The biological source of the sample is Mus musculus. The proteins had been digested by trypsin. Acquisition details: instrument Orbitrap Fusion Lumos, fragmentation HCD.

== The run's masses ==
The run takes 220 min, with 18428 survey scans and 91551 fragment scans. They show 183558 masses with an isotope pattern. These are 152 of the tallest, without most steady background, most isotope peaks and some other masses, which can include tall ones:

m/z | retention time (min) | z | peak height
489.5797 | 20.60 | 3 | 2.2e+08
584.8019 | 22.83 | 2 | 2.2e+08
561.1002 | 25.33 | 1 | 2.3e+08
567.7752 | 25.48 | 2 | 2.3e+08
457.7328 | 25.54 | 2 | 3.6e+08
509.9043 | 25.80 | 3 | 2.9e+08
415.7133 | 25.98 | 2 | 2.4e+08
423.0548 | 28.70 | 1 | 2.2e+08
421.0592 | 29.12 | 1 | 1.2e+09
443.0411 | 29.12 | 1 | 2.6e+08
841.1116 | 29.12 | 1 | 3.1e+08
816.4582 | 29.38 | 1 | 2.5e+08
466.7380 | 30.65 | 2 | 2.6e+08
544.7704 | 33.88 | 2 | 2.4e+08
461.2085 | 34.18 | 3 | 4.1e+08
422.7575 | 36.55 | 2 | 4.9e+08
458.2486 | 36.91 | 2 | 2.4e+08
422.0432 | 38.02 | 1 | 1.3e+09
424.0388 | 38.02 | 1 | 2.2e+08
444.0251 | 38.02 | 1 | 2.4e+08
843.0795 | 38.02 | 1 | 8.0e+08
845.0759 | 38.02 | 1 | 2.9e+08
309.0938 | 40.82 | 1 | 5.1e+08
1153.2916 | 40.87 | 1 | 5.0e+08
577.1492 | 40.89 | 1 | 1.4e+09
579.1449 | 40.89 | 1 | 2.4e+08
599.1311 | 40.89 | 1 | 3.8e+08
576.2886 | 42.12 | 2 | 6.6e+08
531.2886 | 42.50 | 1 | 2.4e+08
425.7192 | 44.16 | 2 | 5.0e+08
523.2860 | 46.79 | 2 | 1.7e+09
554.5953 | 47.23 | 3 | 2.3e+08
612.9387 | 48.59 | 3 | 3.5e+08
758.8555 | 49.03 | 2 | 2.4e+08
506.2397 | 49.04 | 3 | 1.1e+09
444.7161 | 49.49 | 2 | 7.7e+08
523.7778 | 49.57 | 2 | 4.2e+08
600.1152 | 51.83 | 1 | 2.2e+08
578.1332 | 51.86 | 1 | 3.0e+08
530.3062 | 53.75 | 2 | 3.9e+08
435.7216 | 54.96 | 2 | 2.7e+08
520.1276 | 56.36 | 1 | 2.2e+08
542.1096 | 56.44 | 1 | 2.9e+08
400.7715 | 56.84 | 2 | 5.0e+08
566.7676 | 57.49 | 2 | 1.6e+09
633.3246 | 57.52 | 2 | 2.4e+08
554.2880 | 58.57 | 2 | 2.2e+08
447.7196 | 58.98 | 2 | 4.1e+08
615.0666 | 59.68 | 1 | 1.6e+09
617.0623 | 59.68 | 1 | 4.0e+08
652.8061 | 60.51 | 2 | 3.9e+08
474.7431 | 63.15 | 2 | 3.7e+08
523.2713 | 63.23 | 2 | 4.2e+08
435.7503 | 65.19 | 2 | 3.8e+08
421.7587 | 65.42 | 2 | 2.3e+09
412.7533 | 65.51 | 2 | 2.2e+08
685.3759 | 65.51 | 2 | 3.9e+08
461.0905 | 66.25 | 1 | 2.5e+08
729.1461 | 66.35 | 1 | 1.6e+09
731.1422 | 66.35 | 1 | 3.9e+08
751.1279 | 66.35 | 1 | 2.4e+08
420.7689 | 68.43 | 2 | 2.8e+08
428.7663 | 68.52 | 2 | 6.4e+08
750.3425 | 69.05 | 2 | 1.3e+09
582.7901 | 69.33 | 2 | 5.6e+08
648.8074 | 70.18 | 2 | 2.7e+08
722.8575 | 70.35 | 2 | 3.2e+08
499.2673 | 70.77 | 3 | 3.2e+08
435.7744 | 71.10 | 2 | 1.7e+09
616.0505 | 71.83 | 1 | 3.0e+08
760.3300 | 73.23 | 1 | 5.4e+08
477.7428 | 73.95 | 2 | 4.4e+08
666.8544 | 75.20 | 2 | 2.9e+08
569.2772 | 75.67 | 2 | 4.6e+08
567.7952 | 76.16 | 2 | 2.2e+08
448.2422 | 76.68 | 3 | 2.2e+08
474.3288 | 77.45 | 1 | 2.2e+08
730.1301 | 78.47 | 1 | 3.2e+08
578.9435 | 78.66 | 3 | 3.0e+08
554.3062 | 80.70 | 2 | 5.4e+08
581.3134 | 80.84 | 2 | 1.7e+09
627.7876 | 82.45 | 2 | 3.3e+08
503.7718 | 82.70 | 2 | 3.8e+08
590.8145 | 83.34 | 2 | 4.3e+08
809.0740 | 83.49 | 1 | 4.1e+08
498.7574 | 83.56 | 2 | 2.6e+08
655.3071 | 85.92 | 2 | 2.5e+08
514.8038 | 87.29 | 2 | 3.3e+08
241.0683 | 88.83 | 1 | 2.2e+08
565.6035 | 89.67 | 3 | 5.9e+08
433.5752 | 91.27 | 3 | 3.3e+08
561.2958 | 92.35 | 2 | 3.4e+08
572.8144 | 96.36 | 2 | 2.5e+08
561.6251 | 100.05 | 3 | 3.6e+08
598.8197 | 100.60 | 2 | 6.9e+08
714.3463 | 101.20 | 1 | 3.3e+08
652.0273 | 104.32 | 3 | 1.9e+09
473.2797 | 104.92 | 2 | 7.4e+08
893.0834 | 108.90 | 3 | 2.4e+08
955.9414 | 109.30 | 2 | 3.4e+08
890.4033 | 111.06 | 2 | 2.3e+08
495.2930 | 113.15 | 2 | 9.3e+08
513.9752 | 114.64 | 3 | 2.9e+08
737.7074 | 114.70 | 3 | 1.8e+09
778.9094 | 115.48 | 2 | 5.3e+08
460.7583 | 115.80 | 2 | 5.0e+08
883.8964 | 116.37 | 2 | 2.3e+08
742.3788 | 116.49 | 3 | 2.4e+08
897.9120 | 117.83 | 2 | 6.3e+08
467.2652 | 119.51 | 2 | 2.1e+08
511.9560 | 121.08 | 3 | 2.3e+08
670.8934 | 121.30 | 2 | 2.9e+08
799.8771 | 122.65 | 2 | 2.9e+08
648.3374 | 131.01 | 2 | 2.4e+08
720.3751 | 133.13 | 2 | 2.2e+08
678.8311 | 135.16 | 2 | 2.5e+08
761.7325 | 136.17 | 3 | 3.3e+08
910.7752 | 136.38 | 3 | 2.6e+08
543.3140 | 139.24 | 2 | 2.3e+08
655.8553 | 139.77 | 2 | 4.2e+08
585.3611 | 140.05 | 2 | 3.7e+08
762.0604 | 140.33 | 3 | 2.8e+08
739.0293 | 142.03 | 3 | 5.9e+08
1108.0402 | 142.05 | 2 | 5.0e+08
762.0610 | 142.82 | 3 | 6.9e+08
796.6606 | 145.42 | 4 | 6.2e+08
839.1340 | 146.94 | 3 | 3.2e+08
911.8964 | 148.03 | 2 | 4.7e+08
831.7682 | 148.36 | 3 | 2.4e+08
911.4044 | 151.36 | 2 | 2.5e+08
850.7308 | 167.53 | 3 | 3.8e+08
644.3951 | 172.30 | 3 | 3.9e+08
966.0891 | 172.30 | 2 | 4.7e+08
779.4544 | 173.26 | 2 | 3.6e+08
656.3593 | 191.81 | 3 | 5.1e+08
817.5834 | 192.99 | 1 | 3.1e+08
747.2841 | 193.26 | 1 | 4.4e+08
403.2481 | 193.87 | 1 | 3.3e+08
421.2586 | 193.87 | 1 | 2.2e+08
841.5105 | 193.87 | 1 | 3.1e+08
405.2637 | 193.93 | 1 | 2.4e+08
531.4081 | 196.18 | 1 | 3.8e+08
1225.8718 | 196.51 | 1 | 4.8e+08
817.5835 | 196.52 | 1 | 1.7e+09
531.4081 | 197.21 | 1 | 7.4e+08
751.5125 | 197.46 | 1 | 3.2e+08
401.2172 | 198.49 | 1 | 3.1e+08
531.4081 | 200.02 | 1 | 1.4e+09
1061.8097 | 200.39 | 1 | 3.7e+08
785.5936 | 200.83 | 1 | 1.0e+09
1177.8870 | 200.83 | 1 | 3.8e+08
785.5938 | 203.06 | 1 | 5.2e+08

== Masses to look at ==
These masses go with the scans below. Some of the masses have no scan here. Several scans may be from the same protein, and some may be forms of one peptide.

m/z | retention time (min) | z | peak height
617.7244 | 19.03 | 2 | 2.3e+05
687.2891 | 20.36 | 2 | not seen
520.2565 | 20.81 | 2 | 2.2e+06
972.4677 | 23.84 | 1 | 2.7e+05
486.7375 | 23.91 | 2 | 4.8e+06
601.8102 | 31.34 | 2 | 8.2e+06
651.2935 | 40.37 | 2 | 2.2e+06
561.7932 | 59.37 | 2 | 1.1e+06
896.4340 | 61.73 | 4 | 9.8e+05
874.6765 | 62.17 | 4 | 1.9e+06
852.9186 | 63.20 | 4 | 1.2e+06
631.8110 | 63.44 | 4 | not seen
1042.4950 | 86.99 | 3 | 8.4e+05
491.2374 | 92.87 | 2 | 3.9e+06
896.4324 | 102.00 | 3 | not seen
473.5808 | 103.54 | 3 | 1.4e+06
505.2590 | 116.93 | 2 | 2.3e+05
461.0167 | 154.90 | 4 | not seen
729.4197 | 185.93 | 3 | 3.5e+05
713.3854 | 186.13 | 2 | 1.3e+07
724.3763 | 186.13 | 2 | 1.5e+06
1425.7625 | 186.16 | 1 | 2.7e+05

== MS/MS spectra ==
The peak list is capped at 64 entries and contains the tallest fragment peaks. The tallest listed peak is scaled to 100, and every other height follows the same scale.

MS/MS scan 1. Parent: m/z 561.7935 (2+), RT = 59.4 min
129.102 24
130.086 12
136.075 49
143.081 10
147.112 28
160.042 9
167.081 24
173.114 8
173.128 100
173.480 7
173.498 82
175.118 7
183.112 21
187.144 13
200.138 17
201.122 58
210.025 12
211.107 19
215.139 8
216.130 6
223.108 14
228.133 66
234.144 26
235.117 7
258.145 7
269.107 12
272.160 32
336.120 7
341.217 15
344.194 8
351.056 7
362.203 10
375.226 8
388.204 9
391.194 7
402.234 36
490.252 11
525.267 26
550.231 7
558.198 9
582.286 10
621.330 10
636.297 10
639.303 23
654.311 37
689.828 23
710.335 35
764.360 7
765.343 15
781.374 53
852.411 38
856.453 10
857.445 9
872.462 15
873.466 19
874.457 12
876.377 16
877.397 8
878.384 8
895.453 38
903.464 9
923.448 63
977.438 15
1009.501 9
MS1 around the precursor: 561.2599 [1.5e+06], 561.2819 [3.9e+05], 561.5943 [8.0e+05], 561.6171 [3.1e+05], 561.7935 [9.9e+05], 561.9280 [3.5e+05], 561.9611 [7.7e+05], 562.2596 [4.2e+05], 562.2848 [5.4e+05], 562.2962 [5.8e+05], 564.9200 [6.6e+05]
Putative peptide: LNLQEYQSK - confident
Fragment assignments: 129.102 [y1-H2O], 130.086 [y1-NH3], 136.075 [imm(Y)], 147.112 [y1], 200.138 [a2], 211.107 [b2-NH3], 216.130 [y2-H2O], 228.133 [b2], 234.144 [y2], 341.217 [b3], 344.194 [y3-H2O], 362.203 [y3], 525.267 [y4], 636.297 [y5-H2O], 654.311 [y5], 764.360 [y6-H2O], 765.343 [y6-NH3], 895.453 [y7], 1009.501 [y8]

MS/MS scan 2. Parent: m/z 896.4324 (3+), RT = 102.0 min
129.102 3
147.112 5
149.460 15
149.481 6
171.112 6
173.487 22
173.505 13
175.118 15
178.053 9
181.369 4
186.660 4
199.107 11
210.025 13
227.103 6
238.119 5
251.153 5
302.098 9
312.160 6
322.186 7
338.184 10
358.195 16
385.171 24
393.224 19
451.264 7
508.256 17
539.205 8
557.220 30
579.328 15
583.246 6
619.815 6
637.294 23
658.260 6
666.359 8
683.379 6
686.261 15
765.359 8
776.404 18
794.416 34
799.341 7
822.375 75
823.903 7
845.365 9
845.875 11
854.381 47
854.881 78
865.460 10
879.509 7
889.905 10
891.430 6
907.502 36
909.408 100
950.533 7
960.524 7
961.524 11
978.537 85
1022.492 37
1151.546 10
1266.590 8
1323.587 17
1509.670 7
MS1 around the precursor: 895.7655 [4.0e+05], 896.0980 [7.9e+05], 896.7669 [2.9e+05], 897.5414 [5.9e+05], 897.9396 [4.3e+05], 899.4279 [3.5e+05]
Putative peptide: none found
A peptide near this m/z would explain some peaks: LSHLGASQLAPTGEGDELSGQEDAFR/3 at m/z 895.76, with 175.118 [y1], 322.186 [y2], 338.184 [b3], 393.224 [y3], 451.264 [b4], 579.328 [b6], 637.294 [y5], 666.359 [b7], 794.416 [b8], 822.375 [y7], 907.502 [b9], 909.408 [y8], 978.537 [b10], 1022.492 [y9], 1323.587 [y12]

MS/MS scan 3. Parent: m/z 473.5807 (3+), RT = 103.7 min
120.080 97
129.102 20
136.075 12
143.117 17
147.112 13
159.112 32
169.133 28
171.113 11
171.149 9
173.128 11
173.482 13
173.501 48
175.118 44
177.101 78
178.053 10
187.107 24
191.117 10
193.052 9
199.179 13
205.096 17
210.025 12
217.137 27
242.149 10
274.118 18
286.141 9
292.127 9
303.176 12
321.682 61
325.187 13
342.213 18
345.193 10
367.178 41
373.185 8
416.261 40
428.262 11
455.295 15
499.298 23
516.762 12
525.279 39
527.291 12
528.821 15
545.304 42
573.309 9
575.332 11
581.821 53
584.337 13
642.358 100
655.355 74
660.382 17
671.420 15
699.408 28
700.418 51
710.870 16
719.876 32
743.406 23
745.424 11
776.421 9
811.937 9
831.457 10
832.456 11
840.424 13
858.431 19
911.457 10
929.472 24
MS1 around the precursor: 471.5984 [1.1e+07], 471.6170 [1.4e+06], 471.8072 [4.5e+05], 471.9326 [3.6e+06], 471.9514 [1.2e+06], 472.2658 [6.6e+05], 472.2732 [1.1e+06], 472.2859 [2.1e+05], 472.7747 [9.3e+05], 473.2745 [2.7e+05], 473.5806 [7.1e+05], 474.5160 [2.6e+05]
Putative peptide: GFSVVADTPELQR - confident
Fragment assignments: 120.080 [imm(F)], 143.117 [internal VA-CO], 159.112 [internal SV-CO], 171.113 [internal VA], 175.118 [y1], 177.101 [a2], 187.107 [internal SV], 205.096 [b2], 242.149 [internal LQ], 274.118 [b3-H2O], 286.141 [internal VAD], 292.127 [b3], 303.176 [y2], 321.682 [y5²⁺], 373.185 [b4-H2O], 416.261 [y3], 527.291 [y4-H2O], 545.304 [y4], 642.358 [y5], 743.406 [y6], 840.424 [y7-H2O], 858.431 [y7], 911.457 [y8-H2O], 929.472 [y8]

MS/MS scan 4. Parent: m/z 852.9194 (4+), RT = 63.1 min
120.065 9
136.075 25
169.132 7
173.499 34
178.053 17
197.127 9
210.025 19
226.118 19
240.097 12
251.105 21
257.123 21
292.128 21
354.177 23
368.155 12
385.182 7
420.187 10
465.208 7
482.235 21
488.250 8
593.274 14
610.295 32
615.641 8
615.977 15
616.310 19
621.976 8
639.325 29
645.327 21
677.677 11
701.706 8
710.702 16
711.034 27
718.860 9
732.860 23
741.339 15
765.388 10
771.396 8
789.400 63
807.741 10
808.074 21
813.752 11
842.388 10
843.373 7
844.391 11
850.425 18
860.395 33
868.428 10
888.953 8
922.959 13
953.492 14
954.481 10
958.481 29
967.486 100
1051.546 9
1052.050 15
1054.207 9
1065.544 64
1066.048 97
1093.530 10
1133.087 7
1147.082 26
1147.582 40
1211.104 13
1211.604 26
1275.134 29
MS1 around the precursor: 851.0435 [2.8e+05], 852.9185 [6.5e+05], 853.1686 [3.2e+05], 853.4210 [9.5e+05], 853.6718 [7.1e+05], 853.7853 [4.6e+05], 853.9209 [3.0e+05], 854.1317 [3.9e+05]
Putative peptide: RPTEQQQPQPHHIPTSAPVYQQPQQQQMT - fairly confident
Fragment assignments: 120.065 [y1], 136.075 [imm(Y)], 169.132 [internal PV-CO], 197.127 [internal PV], 226.118 [internal QP], 251.105 [y2], 257.123 [internal QQ], 292.128 [internal YQ], 354.177 [internal QQP], 385.182 [internal QQQ], 420.187 [internal YQQ], 482.235 [internal QQQP], 488.250 [internal PVYQ], 610.295 [internal PQQQQ], 616.310 [internal PVYQQ], 645.327 [b17³⁺], 677.677 [b18³⁺], 710.702 [b19³⁺], 711.034 [b19³⁺+i], 732.860 [b12²⁺], 741.339 [internal PQQQQM], 789.400 [b13²⁺], 807.741 [b21³⁺], 808.074 [b21³⁺+i], 842.388 [y7-H2O], 843.373 [y7-NH3], 850.425 [b22³⁺], 860.395 [y7], 868.428 [b7], 922.959 [b16-H2O²⁺], 958.481 [b17-H2O²⁺], 967.486 [b17²⁺], 1065.544 [b19²⁺], 1066.048 [b19²⁺+i], 1093.530 [b9], 1147.082 [b20²⁺], 1147.582 [b20²⁺+i], 1211.104 [b21²⁺], 1211.604 [b21²⁺+i], 1275.134 [b22²⁺]

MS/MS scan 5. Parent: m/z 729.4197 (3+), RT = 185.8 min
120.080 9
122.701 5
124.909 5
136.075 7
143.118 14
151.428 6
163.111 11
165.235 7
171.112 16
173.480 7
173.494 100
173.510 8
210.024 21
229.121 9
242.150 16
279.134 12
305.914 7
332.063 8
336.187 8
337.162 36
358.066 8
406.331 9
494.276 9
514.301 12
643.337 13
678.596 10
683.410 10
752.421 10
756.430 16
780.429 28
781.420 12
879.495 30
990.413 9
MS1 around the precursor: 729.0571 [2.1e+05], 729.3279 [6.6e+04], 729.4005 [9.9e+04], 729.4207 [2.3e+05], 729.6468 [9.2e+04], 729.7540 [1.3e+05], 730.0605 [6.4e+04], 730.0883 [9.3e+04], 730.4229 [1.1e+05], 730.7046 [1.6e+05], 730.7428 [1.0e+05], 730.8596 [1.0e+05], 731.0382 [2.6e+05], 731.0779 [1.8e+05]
Putative peptide: AVAAASLVPVVESLVYLQTQK - fairly confident
Fragment assignments: 136.075 [imm(Y)], 143.118 [a2], 171.112 [b2], 242.150 [b3], 683.410 [b8], 752.421 [y13²⁺], 780.429 [y6], 879.495 [y7]
Further peaks fit a co-eluting peptide: LFDENNDAAILVLLEPIER/3 at m/z 728.72, with 514.301 [y4], 643.337 [y5], 756.430 [y6], 990.413 [b9]

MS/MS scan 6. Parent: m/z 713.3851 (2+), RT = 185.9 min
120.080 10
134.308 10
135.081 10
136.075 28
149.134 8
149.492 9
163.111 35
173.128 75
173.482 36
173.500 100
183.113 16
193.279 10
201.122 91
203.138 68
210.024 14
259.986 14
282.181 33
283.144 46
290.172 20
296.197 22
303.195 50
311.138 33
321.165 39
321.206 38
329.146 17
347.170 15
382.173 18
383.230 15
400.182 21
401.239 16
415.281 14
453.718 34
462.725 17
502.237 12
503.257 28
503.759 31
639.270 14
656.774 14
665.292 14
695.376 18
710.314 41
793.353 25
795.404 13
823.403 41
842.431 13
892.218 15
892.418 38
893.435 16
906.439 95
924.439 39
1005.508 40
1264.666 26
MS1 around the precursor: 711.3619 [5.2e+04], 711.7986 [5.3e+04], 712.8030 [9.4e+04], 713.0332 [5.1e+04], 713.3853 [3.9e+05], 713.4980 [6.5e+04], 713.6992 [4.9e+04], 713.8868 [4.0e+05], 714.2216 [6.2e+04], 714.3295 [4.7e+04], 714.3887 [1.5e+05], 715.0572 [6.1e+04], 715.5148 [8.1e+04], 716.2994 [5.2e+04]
Putative peptide: YFAQEALTVLSLA - confident
Fragment assignments: 120.080 [imm(F)], 136.075 [imm(Y)], 203.138 [y2], 283.144 [a2], 290.172 [y3], 311.138 [b2], 329.146 [internal AQE], 347.170 [internal FAQ], 382.173 [b3], 400.182 [internal AQEA], 401.239 [internal TVLS], 639.270 [b5], 710.314 [b6], 795.404 [a7], 823.403 [b7], 906.439 [b8-H2O], 924.439 [b8], 1005.508 [b9-H2O]

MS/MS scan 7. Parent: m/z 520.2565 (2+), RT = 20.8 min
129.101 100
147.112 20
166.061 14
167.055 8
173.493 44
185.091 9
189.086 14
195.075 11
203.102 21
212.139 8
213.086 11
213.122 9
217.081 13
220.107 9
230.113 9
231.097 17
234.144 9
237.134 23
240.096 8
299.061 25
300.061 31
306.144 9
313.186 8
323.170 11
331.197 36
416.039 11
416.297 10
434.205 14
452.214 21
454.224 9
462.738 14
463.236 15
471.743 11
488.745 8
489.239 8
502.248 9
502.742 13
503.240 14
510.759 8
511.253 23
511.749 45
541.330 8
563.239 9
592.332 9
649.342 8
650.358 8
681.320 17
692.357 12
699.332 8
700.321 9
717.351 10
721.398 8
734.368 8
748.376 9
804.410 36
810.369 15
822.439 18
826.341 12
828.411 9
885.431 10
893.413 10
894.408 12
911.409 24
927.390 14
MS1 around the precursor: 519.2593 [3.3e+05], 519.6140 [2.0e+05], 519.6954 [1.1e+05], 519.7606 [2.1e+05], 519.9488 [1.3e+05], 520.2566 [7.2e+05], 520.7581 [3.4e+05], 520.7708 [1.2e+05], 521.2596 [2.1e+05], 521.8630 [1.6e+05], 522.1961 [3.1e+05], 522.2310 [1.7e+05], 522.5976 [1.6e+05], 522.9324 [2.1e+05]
Putative peptide: GPGAEEPAPSK - confident
Fragment assignments: 129.101 [y1-H2O], 147.112 [y1], 234.144 [y2], 313.186 [y3-H2O], 331.197 [y3], 511.253 [precursor-H2O²⁺], 511.749 [precursor-NH3²⁺], 828.411 [y8], 885.431 [y9], 893.413 [b10]

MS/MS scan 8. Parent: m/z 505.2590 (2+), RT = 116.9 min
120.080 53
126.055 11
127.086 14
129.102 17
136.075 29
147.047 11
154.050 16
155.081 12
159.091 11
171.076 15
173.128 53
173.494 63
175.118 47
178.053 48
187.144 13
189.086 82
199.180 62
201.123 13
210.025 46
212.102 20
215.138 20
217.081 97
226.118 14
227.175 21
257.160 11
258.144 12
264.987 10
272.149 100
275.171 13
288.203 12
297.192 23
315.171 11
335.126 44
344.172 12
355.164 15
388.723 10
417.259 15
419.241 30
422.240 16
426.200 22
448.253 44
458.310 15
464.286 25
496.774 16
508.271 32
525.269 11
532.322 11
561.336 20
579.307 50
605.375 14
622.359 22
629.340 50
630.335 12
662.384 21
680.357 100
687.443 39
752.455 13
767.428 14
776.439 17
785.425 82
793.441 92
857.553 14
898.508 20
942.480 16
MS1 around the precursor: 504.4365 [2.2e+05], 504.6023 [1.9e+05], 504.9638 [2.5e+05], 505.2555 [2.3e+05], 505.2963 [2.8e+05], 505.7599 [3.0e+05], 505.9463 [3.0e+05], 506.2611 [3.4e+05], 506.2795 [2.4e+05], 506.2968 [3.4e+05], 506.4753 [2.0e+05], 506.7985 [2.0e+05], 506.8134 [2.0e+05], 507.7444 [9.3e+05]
Putative peptide: SELTAFWR - confident
Fragment assignments: 120.080 [imm(F)], 159.091 [imm(W)], 175.118 [y1], 189.086 [a2], 217.081 [b2], 344.172 [y2-NH3], 508.271 [y3], 579.307 [y4], 680.357 [y5], 793.441 [y6]

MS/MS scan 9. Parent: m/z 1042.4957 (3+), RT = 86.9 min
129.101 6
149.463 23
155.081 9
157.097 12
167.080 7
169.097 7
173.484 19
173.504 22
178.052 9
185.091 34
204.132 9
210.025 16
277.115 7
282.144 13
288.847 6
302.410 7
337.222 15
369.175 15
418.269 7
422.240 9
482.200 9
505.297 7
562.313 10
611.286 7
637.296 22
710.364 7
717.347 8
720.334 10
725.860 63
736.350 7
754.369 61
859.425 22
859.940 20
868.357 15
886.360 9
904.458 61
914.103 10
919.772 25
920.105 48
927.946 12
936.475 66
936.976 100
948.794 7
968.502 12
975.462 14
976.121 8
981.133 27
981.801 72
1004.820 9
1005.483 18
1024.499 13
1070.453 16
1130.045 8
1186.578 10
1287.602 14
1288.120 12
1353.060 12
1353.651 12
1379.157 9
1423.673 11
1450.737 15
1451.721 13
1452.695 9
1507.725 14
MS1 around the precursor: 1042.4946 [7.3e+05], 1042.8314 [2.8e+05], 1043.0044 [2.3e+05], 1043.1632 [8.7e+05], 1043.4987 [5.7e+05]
Putative peptide: [Acetyl]-AAPSPSGGGGSGGGGGTPGPIGPPASGHPAVSSMQGK - fairly confident
Fragment assignments: 129.101 [y1-H2O], 155.081 [internal PG], 157.097 [a2], 167.080 [b2-H2O], 169.097 [internal AP], 185.091 [b2], 204.132 [y2], 282.144 [b3], 369.175 [b4], 422.240 [internal PGPIG], 637.296 [y6], 717.347 [y15-NH3²⁺], 725.860 [y15²⁺], 754.369 [y16²⁺], 859.425 [y18²⁺], 904.458 [y9], 927.946 [y20-NH3²⁺], 936.475 [y20²⁺], 936.976 [y20²⁺+i], 981.133 [y35³⁺], 1024.499 [y10-NH3], 1353.651 [y14], 1379.157 [y33²⁺], 1507.725 [y16]

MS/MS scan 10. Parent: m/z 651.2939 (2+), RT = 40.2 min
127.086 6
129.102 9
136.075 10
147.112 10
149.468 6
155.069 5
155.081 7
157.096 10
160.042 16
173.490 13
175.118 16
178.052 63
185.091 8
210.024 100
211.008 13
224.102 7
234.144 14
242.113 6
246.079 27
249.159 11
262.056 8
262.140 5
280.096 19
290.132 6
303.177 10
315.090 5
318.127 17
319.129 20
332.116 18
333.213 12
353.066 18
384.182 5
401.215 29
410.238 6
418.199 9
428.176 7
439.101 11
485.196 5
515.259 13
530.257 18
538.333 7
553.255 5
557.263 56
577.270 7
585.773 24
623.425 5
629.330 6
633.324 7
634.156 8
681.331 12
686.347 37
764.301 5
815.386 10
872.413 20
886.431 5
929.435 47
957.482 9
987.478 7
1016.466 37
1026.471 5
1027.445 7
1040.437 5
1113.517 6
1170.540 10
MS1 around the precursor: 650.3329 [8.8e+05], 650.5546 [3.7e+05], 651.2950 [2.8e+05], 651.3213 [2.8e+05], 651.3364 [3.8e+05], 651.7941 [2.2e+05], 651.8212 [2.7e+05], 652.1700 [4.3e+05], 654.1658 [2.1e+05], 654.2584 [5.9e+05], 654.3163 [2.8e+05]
Putative peptide: MGPSGGEGVEPER - confident
Fragment assignments: 175.118 [y1], 224.102 [internal GPS-H2O], 242.113 [internal GPS], 401.215 [y3], 428.176 [internal PSGGE], 485.196 [internal PSGGEG], 530.257 [y4], 557.263 [y11²⁺], 585.773 [y12²⁺], 629.330 [y5], 686.347 [y6], 815.386 [y7], 872.413 [y8], 929.435 [y9], 1016.466 [y10], 1113.517 [y11], 1170.540 [y12]

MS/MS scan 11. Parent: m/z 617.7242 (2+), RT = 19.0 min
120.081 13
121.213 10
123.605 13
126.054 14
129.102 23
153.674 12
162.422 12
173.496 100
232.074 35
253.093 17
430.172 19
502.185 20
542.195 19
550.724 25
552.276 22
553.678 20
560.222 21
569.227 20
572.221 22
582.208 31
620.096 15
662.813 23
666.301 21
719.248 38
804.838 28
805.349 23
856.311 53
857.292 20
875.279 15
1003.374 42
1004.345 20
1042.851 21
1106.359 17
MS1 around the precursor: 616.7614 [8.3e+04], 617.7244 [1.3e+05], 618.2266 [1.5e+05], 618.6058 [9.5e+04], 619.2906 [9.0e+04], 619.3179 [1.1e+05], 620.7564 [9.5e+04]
Putative peptide: AC[Carbamidomethyl]FHC[Carbamidomethyl]ETC[Carbamidomethyl]K, carrying a sodium ion in place of a proton (+21.982 Da) at an undetermined site - fairly confident
Fragment assignments: 120.081 [imm(F)], 129.102 [y1-H2O], 232.074 [b2], 502.185 [y7²⁺], 542.195 [y4-NH3], 582.208 [y8²⁺], 719.248 [y5], 856.311 [y6], 1003.374 [y7]

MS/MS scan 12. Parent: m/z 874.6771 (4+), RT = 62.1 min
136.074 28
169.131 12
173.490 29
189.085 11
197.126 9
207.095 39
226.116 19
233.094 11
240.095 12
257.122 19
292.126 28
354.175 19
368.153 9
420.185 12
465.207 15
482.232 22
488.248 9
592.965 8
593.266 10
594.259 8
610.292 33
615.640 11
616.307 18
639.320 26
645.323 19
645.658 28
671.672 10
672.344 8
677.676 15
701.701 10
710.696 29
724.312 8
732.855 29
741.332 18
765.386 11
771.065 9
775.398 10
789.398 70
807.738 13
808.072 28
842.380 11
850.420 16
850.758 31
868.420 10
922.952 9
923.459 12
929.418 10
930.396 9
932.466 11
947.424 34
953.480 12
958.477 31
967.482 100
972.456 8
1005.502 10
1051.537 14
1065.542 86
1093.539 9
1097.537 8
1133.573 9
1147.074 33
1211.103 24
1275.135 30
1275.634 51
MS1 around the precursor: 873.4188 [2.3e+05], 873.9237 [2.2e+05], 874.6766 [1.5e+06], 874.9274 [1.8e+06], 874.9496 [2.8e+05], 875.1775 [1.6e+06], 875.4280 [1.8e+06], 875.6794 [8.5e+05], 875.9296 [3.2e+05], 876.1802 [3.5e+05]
Against scan 4, this peptide measures about 87.03 Da heavier. The peaks in common include that scan's b18³⁺, b19²⁺, b19³⁺, b20²⁺, b21²⁺, b21³⁺, b22²⁺ and b22³⁺. Moved by the same mass: scan 4's y1 to 207.095 (y2 here), y7 to 947.424 (y8 here).
Putative peptide: RPTEQQQPQPHHIPTSAPVYQQPQQQQMTS - fairly confident
Fragment assignments: 136.074 [imm(Y)], 169.131 [internal PV-CO], 189.085 [y2-H2O], 197.126 [internal PV], 207.095 [y2], 226.116 [internal QP], 233.094 [internal MT], 257.122 [internal QQ], 292.126 [internal YQ], 354.175 [internal QQP], 420.185 [internal YQQ], 482.232 [internal QQQP], 488.248 [internal PVYQ], 594.259 [y5], 610.292 [internal PQQQQ], 616.307 [internal PVYQQ], 645.323 [b17³⁺], 645.658 [b17³⁺+i], 677.676 [b18³⁺], 710.696 [b19³⁺], 732.855 [b12²⁺], 741.332 [internal PQQQQM], 789.398 [b13²⁺], 807.738 [b21³⁺], 808.072 [b21³⁺+i], 850.420 [b22³⁺], 850.758 [b22³⁺+i], 868.420 [b7], 922.952 [b16-H2O²⁺], 923.459 [b16-NH3²⁺], 929.418 [y8-H2O], 930.396 [y8-NH3], 947.424 [y8], 958.477 [b17-H2O²⁺], 967.482 [b17²⁺], 1065.542 [b19²⁺], 1093.539 [b9], 1147.074 [b20²⁺], 1211.103 [b21²⁺], 1275.135 [b22²⁺], 1275.634 [b22²⁺+i]

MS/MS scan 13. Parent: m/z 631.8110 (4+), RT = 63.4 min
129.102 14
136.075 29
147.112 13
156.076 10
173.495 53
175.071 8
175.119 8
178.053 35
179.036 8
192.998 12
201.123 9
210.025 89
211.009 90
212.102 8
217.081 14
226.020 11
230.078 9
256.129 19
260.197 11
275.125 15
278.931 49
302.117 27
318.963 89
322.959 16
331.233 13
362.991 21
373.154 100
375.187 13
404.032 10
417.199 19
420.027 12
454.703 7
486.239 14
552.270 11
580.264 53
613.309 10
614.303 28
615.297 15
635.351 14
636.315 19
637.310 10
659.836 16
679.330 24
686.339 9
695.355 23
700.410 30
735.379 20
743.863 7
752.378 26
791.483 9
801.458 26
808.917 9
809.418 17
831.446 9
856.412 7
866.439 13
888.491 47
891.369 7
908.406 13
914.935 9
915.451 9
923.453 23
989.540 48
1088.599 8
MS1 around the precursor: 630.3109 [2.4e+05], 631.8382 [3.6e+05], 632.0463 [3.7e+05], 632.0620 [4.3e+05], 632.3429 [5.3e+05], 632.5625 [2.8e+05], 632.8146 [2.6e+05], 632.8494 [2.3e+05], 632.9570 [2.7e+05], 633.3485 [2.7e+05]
Putative peptide: HHAAYVNN[Deamidated]LNATEEKYHEALAK - fairly confident; HHAAYVN[Deamidated]NLNATEEKYHEALAK - doubtful
The site of the modification is ambiguous.
Fragment assignments, assuming the first: 129.102 [y1-H2O], 136.075 [imm(Y)], 147.112 [y1], 201.123 [y2-NH3], 275.125 [b2], 331.233 [y3], 417.199 [b4], 454.703 [b8²⁺], 552.270 [a5], 580.264 [b5], 659.836 [y11²⁺], 679.330 [b6], 695.355 [y12²⁺], 743.863 [y13-NH3²⁺], 752.378 [y13²⁺], 808.917 [y14²⁺], 866.439 [y15²⁺], 891.369 [b8-NH3], 908.406 [b8], 914.935 [y16-NH3²⁺], 923.453 [y16²⁺]

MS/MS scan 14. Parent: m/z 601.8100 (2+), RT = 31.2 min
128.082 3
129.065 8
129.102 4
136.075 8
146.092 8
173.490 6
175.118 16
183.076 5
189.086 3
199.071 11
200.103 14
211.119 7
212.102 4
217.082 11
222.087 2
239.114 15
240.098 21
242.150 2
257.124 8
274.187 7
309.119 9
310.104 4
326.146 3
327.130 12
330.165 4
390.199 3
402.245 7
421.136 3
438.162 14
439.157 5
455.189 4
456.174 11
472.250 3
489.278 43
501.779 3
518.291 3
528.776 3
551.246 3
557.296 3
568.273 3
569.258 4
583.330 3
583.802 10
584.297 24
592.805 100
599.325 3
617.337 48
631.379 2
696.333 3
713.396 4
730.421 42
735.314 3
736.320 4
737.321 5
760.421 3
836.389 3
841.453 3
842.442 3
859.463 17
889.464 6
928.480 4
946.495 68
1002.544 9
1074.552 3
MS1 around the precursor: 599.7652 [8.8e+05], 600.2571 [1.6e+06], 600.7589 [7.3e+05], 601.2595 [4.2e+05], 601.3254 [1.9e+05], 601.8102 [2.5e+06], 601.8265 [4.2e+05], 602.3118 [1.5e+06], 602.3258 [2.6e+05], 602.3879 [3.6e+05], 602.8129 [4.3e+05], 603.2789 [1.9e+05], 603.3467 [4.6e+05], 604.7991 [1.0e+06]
Putative peptide: QQSELQSQVR - confident
Fragment assignments: 175.118 [y1], 189.086 [internal SE-CO], 199.071 [internal SE-H2O], 217.082 [internal SE], 239.114 [b2-H2O], 240.098 [b2-NH3], 242.150 [internal LQ], 257.124 [b2], 274.187 [y2], 326.146 [b3-H2O], 327.130 [b3-NH3], 330.165 [internal SEL], 402.245 [y3], 455.189 [b4-H2O], 456.174 [b4-NH3], 472.250 [y4-NH3], 489.278 [y4], 528.776 [y9-H2O²⁺], 568.273 [b5-H2O], 569.258 [b5-NH3], 592.805 [precursor-H2O²⁺], 599.325 [y5-H2O], 617.337 [y5], 696.333 [b6-H2O], 713.396 [y6-NH3], 730.421 [y6], 841.453 [y7-H2O], 842.442 [y7-NH3], 859.463 [y7], 928.480 [y8-H2O], 946.495 [y8], 1074.552 [y9]

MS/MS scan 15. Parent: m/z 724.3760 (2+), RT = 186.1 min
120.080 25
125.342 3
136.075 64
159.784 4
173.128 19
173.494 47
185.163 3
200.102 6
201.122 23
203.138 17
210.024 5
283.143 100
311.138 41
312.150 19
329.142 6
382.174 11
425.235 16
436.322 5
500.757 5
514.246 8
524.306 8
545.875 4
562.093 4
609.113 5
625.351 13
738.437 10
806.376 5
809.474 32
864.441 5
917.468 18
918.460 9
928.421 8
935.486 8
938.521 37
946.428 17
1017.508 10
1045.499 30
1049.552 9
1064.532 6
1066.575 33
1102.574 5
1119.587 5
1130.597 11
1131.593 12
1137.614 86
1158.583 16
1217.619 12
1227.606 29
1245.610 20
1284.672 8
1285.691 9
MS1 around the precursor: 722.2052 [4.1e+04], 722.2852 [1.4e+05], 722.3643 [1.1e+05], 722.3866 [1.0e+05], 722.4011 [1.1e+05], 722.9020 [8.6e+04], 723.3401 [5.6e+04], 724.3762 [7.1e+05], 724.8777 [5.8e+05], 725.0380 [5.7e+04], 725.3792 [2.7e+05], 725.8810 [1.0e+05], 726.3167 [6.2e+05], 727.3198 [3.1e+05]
Putative peptide: unidentified

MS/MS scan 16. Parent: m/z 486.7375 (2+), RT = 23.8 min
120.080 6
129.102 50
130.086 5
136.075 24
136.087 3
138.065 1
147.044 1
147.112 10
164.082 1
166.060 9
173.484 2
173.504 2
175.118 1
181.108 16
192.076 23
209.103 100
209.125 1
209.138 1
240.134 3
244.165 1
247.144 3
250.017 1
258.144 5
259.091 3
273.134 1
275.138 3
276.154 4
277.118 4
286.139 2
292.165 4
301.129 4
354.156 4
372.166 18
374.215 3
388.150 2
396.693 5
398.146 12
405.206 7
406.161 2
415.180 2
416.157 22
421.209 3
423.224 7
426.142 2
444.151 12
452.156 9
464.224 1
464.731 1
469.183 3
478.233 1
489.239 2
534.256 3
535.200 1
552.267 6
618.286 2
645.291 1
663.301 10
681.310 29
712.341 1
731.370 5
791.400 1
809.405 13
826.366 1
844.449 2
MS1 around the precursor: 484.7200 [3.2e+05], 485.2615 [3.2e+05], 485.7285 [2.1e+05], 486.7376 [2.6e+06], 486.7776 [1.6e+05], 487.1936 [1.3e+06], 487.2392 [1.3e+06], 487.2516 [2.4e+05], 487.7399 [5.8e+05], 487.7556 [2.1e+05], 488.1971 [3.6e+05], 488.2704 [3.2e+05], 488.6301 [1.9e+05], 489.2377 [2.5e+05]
Putative peptide: YKEEFEK - confident
Fragment assignments: 120.080 [imm(F)], 129.102 [y1-H2O], 130.086 [y1-NH3], 136.075 [imm(Y)], 147.112 [y1], 258.144 [y2-H2O], 275.138 [b2-NH3], 276.154 [y2], 292.165 [b2], 388.150 [internal EEF-H2O], 396.693 [y6-NH3²⁺], 405.206 [y6²⁺], 406.161 [internal EEF], 421.209 [b3], 423.224 [y3], 534.256 [y4-H2O], 535.200 [internal EEFE], 552.267 [y4], 663.301 [y5-H2O], 681.310 [y5], 791.400 [y6-H2O], 809.405 [y6], 826.366 [b6]

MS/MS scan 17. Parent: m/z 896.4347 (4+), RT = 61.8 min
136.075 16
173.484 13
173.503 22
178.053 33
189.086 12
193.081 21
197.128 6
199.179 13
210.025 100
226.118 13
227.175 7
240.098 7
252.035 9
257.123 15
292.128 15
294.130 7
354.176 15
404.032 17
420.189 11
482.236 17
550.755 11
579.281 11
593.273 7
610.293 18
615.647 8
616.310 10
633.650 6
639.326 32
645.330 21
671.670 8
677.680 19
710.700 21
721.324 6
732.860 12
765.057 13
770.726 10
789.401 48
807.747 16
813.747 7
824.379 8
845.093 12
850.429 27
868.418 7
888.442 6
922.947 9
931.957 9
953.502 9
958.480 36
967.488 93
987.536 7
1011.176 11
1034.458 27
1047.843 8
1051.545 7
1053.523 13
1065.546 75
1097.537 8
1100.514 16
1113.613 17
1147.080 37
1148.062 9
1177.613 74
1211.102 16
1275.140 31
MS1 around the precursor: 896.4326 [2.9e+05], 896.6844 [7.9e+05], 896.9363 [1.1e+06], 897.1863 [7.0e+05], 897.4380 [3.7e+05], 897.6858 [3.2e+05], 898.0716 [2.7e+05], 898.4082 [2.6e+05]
Relative to scan 12, this peptide measures about 87.03 Da heavier. Shared peaks include that scan's b18³⁺, b19²⁺, b19³⁺, b20²⁺, b21²⁺, b21³⁺, b22²⁺ and b22³⁺. Shifted by that mass: scan 12's y2 to 294.130 (y3 here), y8 to 1034.458 (y9 here).
Putative peptide: RPTEQQQPQPHHIPTSAPVYQQPQQQQMTSS - fairly confident
Fragment assignments: 136.075 [imm(Y)], 189.086 [internal TS], 193.081 [y2], 197.128 [internal PV], 226.118 [internal QP], 257.123 [internal QQ], 292.128 [internal YQ], 294.130 [y3], 354.176 [internal QQP], 420.189 [internal YQQ], 482.236 [internal QQQP], 610.293 [internal PQQQQ], 616.310 [internal PVYQQ], 645.330 [b17³⁺], 677.680 [b18³⁺], 710.700 [b19³⁺], 732.860 [b12²⁺], 765.057 [b20³⁺], 789.401 [b13²⁺], 807.747 [b21³⁺], 850.429 [b22³⁺], 868.418 [b7], 888.442 [b15²⁺], 931.957 [b16²⁺], 958.480 [b17-H2O²⁺], 967.488 [b17²⁺], 1034.458 [y9], 1053.523 [b27³⁺], 1065.546 [b19²⁺], 1147.080 [b20²⁺], 1211.102 [b21²⁺], 1275.140 [b22²⁺]

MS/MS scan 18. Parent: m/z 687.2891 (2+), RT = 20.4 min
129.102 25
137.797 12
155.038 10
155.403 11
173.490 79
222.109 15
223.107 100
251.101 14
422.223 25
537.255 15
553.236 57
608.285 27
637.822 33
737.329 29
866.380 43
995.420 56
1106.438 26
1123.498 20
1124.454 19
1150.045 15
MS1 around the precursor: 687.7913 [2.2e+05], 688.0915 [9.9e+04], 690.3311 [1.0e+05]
Putative peptide: SYQEEEADSTSK - confident
Fragment assignments: 129.102 [y1-H2O], 223.107 [a2], 251.101 [b2], 422.223 [y4], 537.255 [y5], 553.236 [y10-H2O²⁺], 608.285 [y6], 737.329 [y7], 866.380 [y8], 995.420 [y9], 1106.438 [y10-NH3]

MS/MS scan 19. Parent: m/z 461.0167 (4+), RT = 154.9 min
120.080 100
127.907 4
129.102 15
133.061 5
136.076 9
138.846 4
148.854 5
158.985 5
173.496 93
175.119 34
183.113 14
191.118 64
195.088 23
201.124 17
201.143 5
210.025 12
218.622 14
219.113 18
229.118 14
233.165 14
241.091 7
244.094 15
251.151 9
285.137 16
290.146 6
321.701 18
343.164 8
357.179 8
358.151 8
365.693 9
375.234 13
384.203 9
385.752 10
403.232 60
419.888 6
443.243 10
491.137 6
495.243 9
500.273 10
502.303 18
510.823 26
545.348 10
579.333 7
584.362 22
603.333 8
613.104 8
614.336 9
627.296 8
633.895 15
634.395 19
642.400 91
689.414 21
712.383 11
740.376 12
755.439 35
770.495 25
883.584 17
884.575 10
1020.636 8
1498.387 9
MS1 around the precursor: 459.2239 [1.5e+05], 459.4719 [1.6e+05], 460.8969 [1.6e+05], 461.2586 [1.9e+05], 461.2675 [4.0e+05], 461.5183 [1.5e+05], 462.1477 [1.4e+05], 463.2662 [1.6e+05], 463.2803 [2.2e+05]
Putative peptide: AFLDQVFHLKPGLSLR - confident
Fragment assignments: 120.080 [imm(F)], 175.119 [y1], 183.113 [internal LS-H2O], 191.118 [a2], 201.124 [internal LS], 219.113 [b2], 244.094 [internal DQ], 251.151 [internal HL], 285.137 [internal FH], 321.701 [y6²⁺], 343.164 [internal DQV], 357.179 [internal LDQ], 375.234 [y3], 385.752 [y7²⁺], 502.303 [y9-NH3²⁺], 510.823 [y9²⁺], 545.348 [y5], 584.362 [y10²⁺], 633.895 [y11²⁺], 634.395 [y11²⁺+i], 642.400 [y6], 689.414 [y12-NH3²⁺], 755.439 [y13²⁺], 770.495 [y7], 883.584 [y8], 1020.636 [y9]

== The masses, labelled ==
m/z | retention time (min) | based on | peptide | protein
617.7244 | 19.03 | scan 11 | AC[Carbamidomethyl]FHC[Carbamidomethyl]ETC[Carbamidomethyl]K with a sodium ion in place of a proton (+21.982 Da) (unlocalised) | Lasp1
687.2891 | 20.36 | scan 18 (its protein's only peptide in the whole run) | SYQEEEADSTSK | Rad9a (rests on one peptide)
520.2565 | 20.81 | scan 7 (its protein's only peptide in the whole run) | GPGAEEPAPSK | Rgs3 (rests on one peptide)
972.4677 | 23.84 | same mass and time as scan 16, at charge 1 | YKEEFEK | Lasp1
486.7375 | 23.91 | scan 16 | YKEEFEK | Lasp1
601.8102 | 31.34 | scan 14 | QQSELQSQVR | Lasp1
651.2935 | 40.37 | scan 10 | MGPSGGEGVEPER | Lasp1
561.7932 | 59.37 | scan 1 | LNLQEYQSK | Suclg2
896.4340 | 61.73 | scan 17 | RPTEQQQPQPHHIPTSAPVYQQPQQQQMTSS | Lasp1
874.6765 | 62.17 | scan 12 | RPTEQQQPQPHHIPTSAPVYQQPQQQQMTS | Lasp1
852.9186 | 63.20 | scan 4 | RPTEQQQPQPHHIPTSAPVYQQPQQQQMT | Lasp1
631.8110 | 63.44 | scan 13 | HHAAYVNN[Deamidated]LNATEEKYHEALAK (site uncertain) | Sod2
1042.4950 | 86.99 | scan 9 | [Acetyl]-AAPSPSGGGGSGGGGGTPGPIGPPASGHPAVSSMQGK | Map2k4
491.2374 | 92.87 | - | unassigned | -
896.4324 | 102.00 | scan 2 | unassigned | -
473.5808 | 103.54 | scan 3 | GFSVVADTPELQR | Lasp1
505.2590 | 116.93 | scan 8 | SELTAFWR | C9orf72
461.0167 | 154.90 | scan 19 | AFLDQVFHLKPGLSLR | C9orf72
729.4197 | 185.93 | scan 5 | AVAAASLVPVVESLVYLQTQK | Btaf1
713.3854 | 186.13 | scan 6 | YFAQEALTVLSLA | Ppp2r1a
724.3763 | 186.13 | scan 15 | unassigned | -
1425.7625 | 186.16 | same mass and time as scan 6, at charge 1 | YFAQEALTVLSLA | Ppp2r1a

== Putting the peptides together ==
- Scans 3, 4, 10, 11, 12, 14, 16 and 17: 8 peptides of LIM and SH3 domain protein 1 (Lasp1, Q61792). These scans cover residues 28-36, 76-92, 97-109, 131-143 and 154-184 of its 263 residues.
- Scans 8 and 19: 2 peptides of Guanine nucleotide exchange factor C9orf72 homolog (C9orf72, Q6DFW0). These scans cover residues 334-341 and 379-394 of its 481 residues.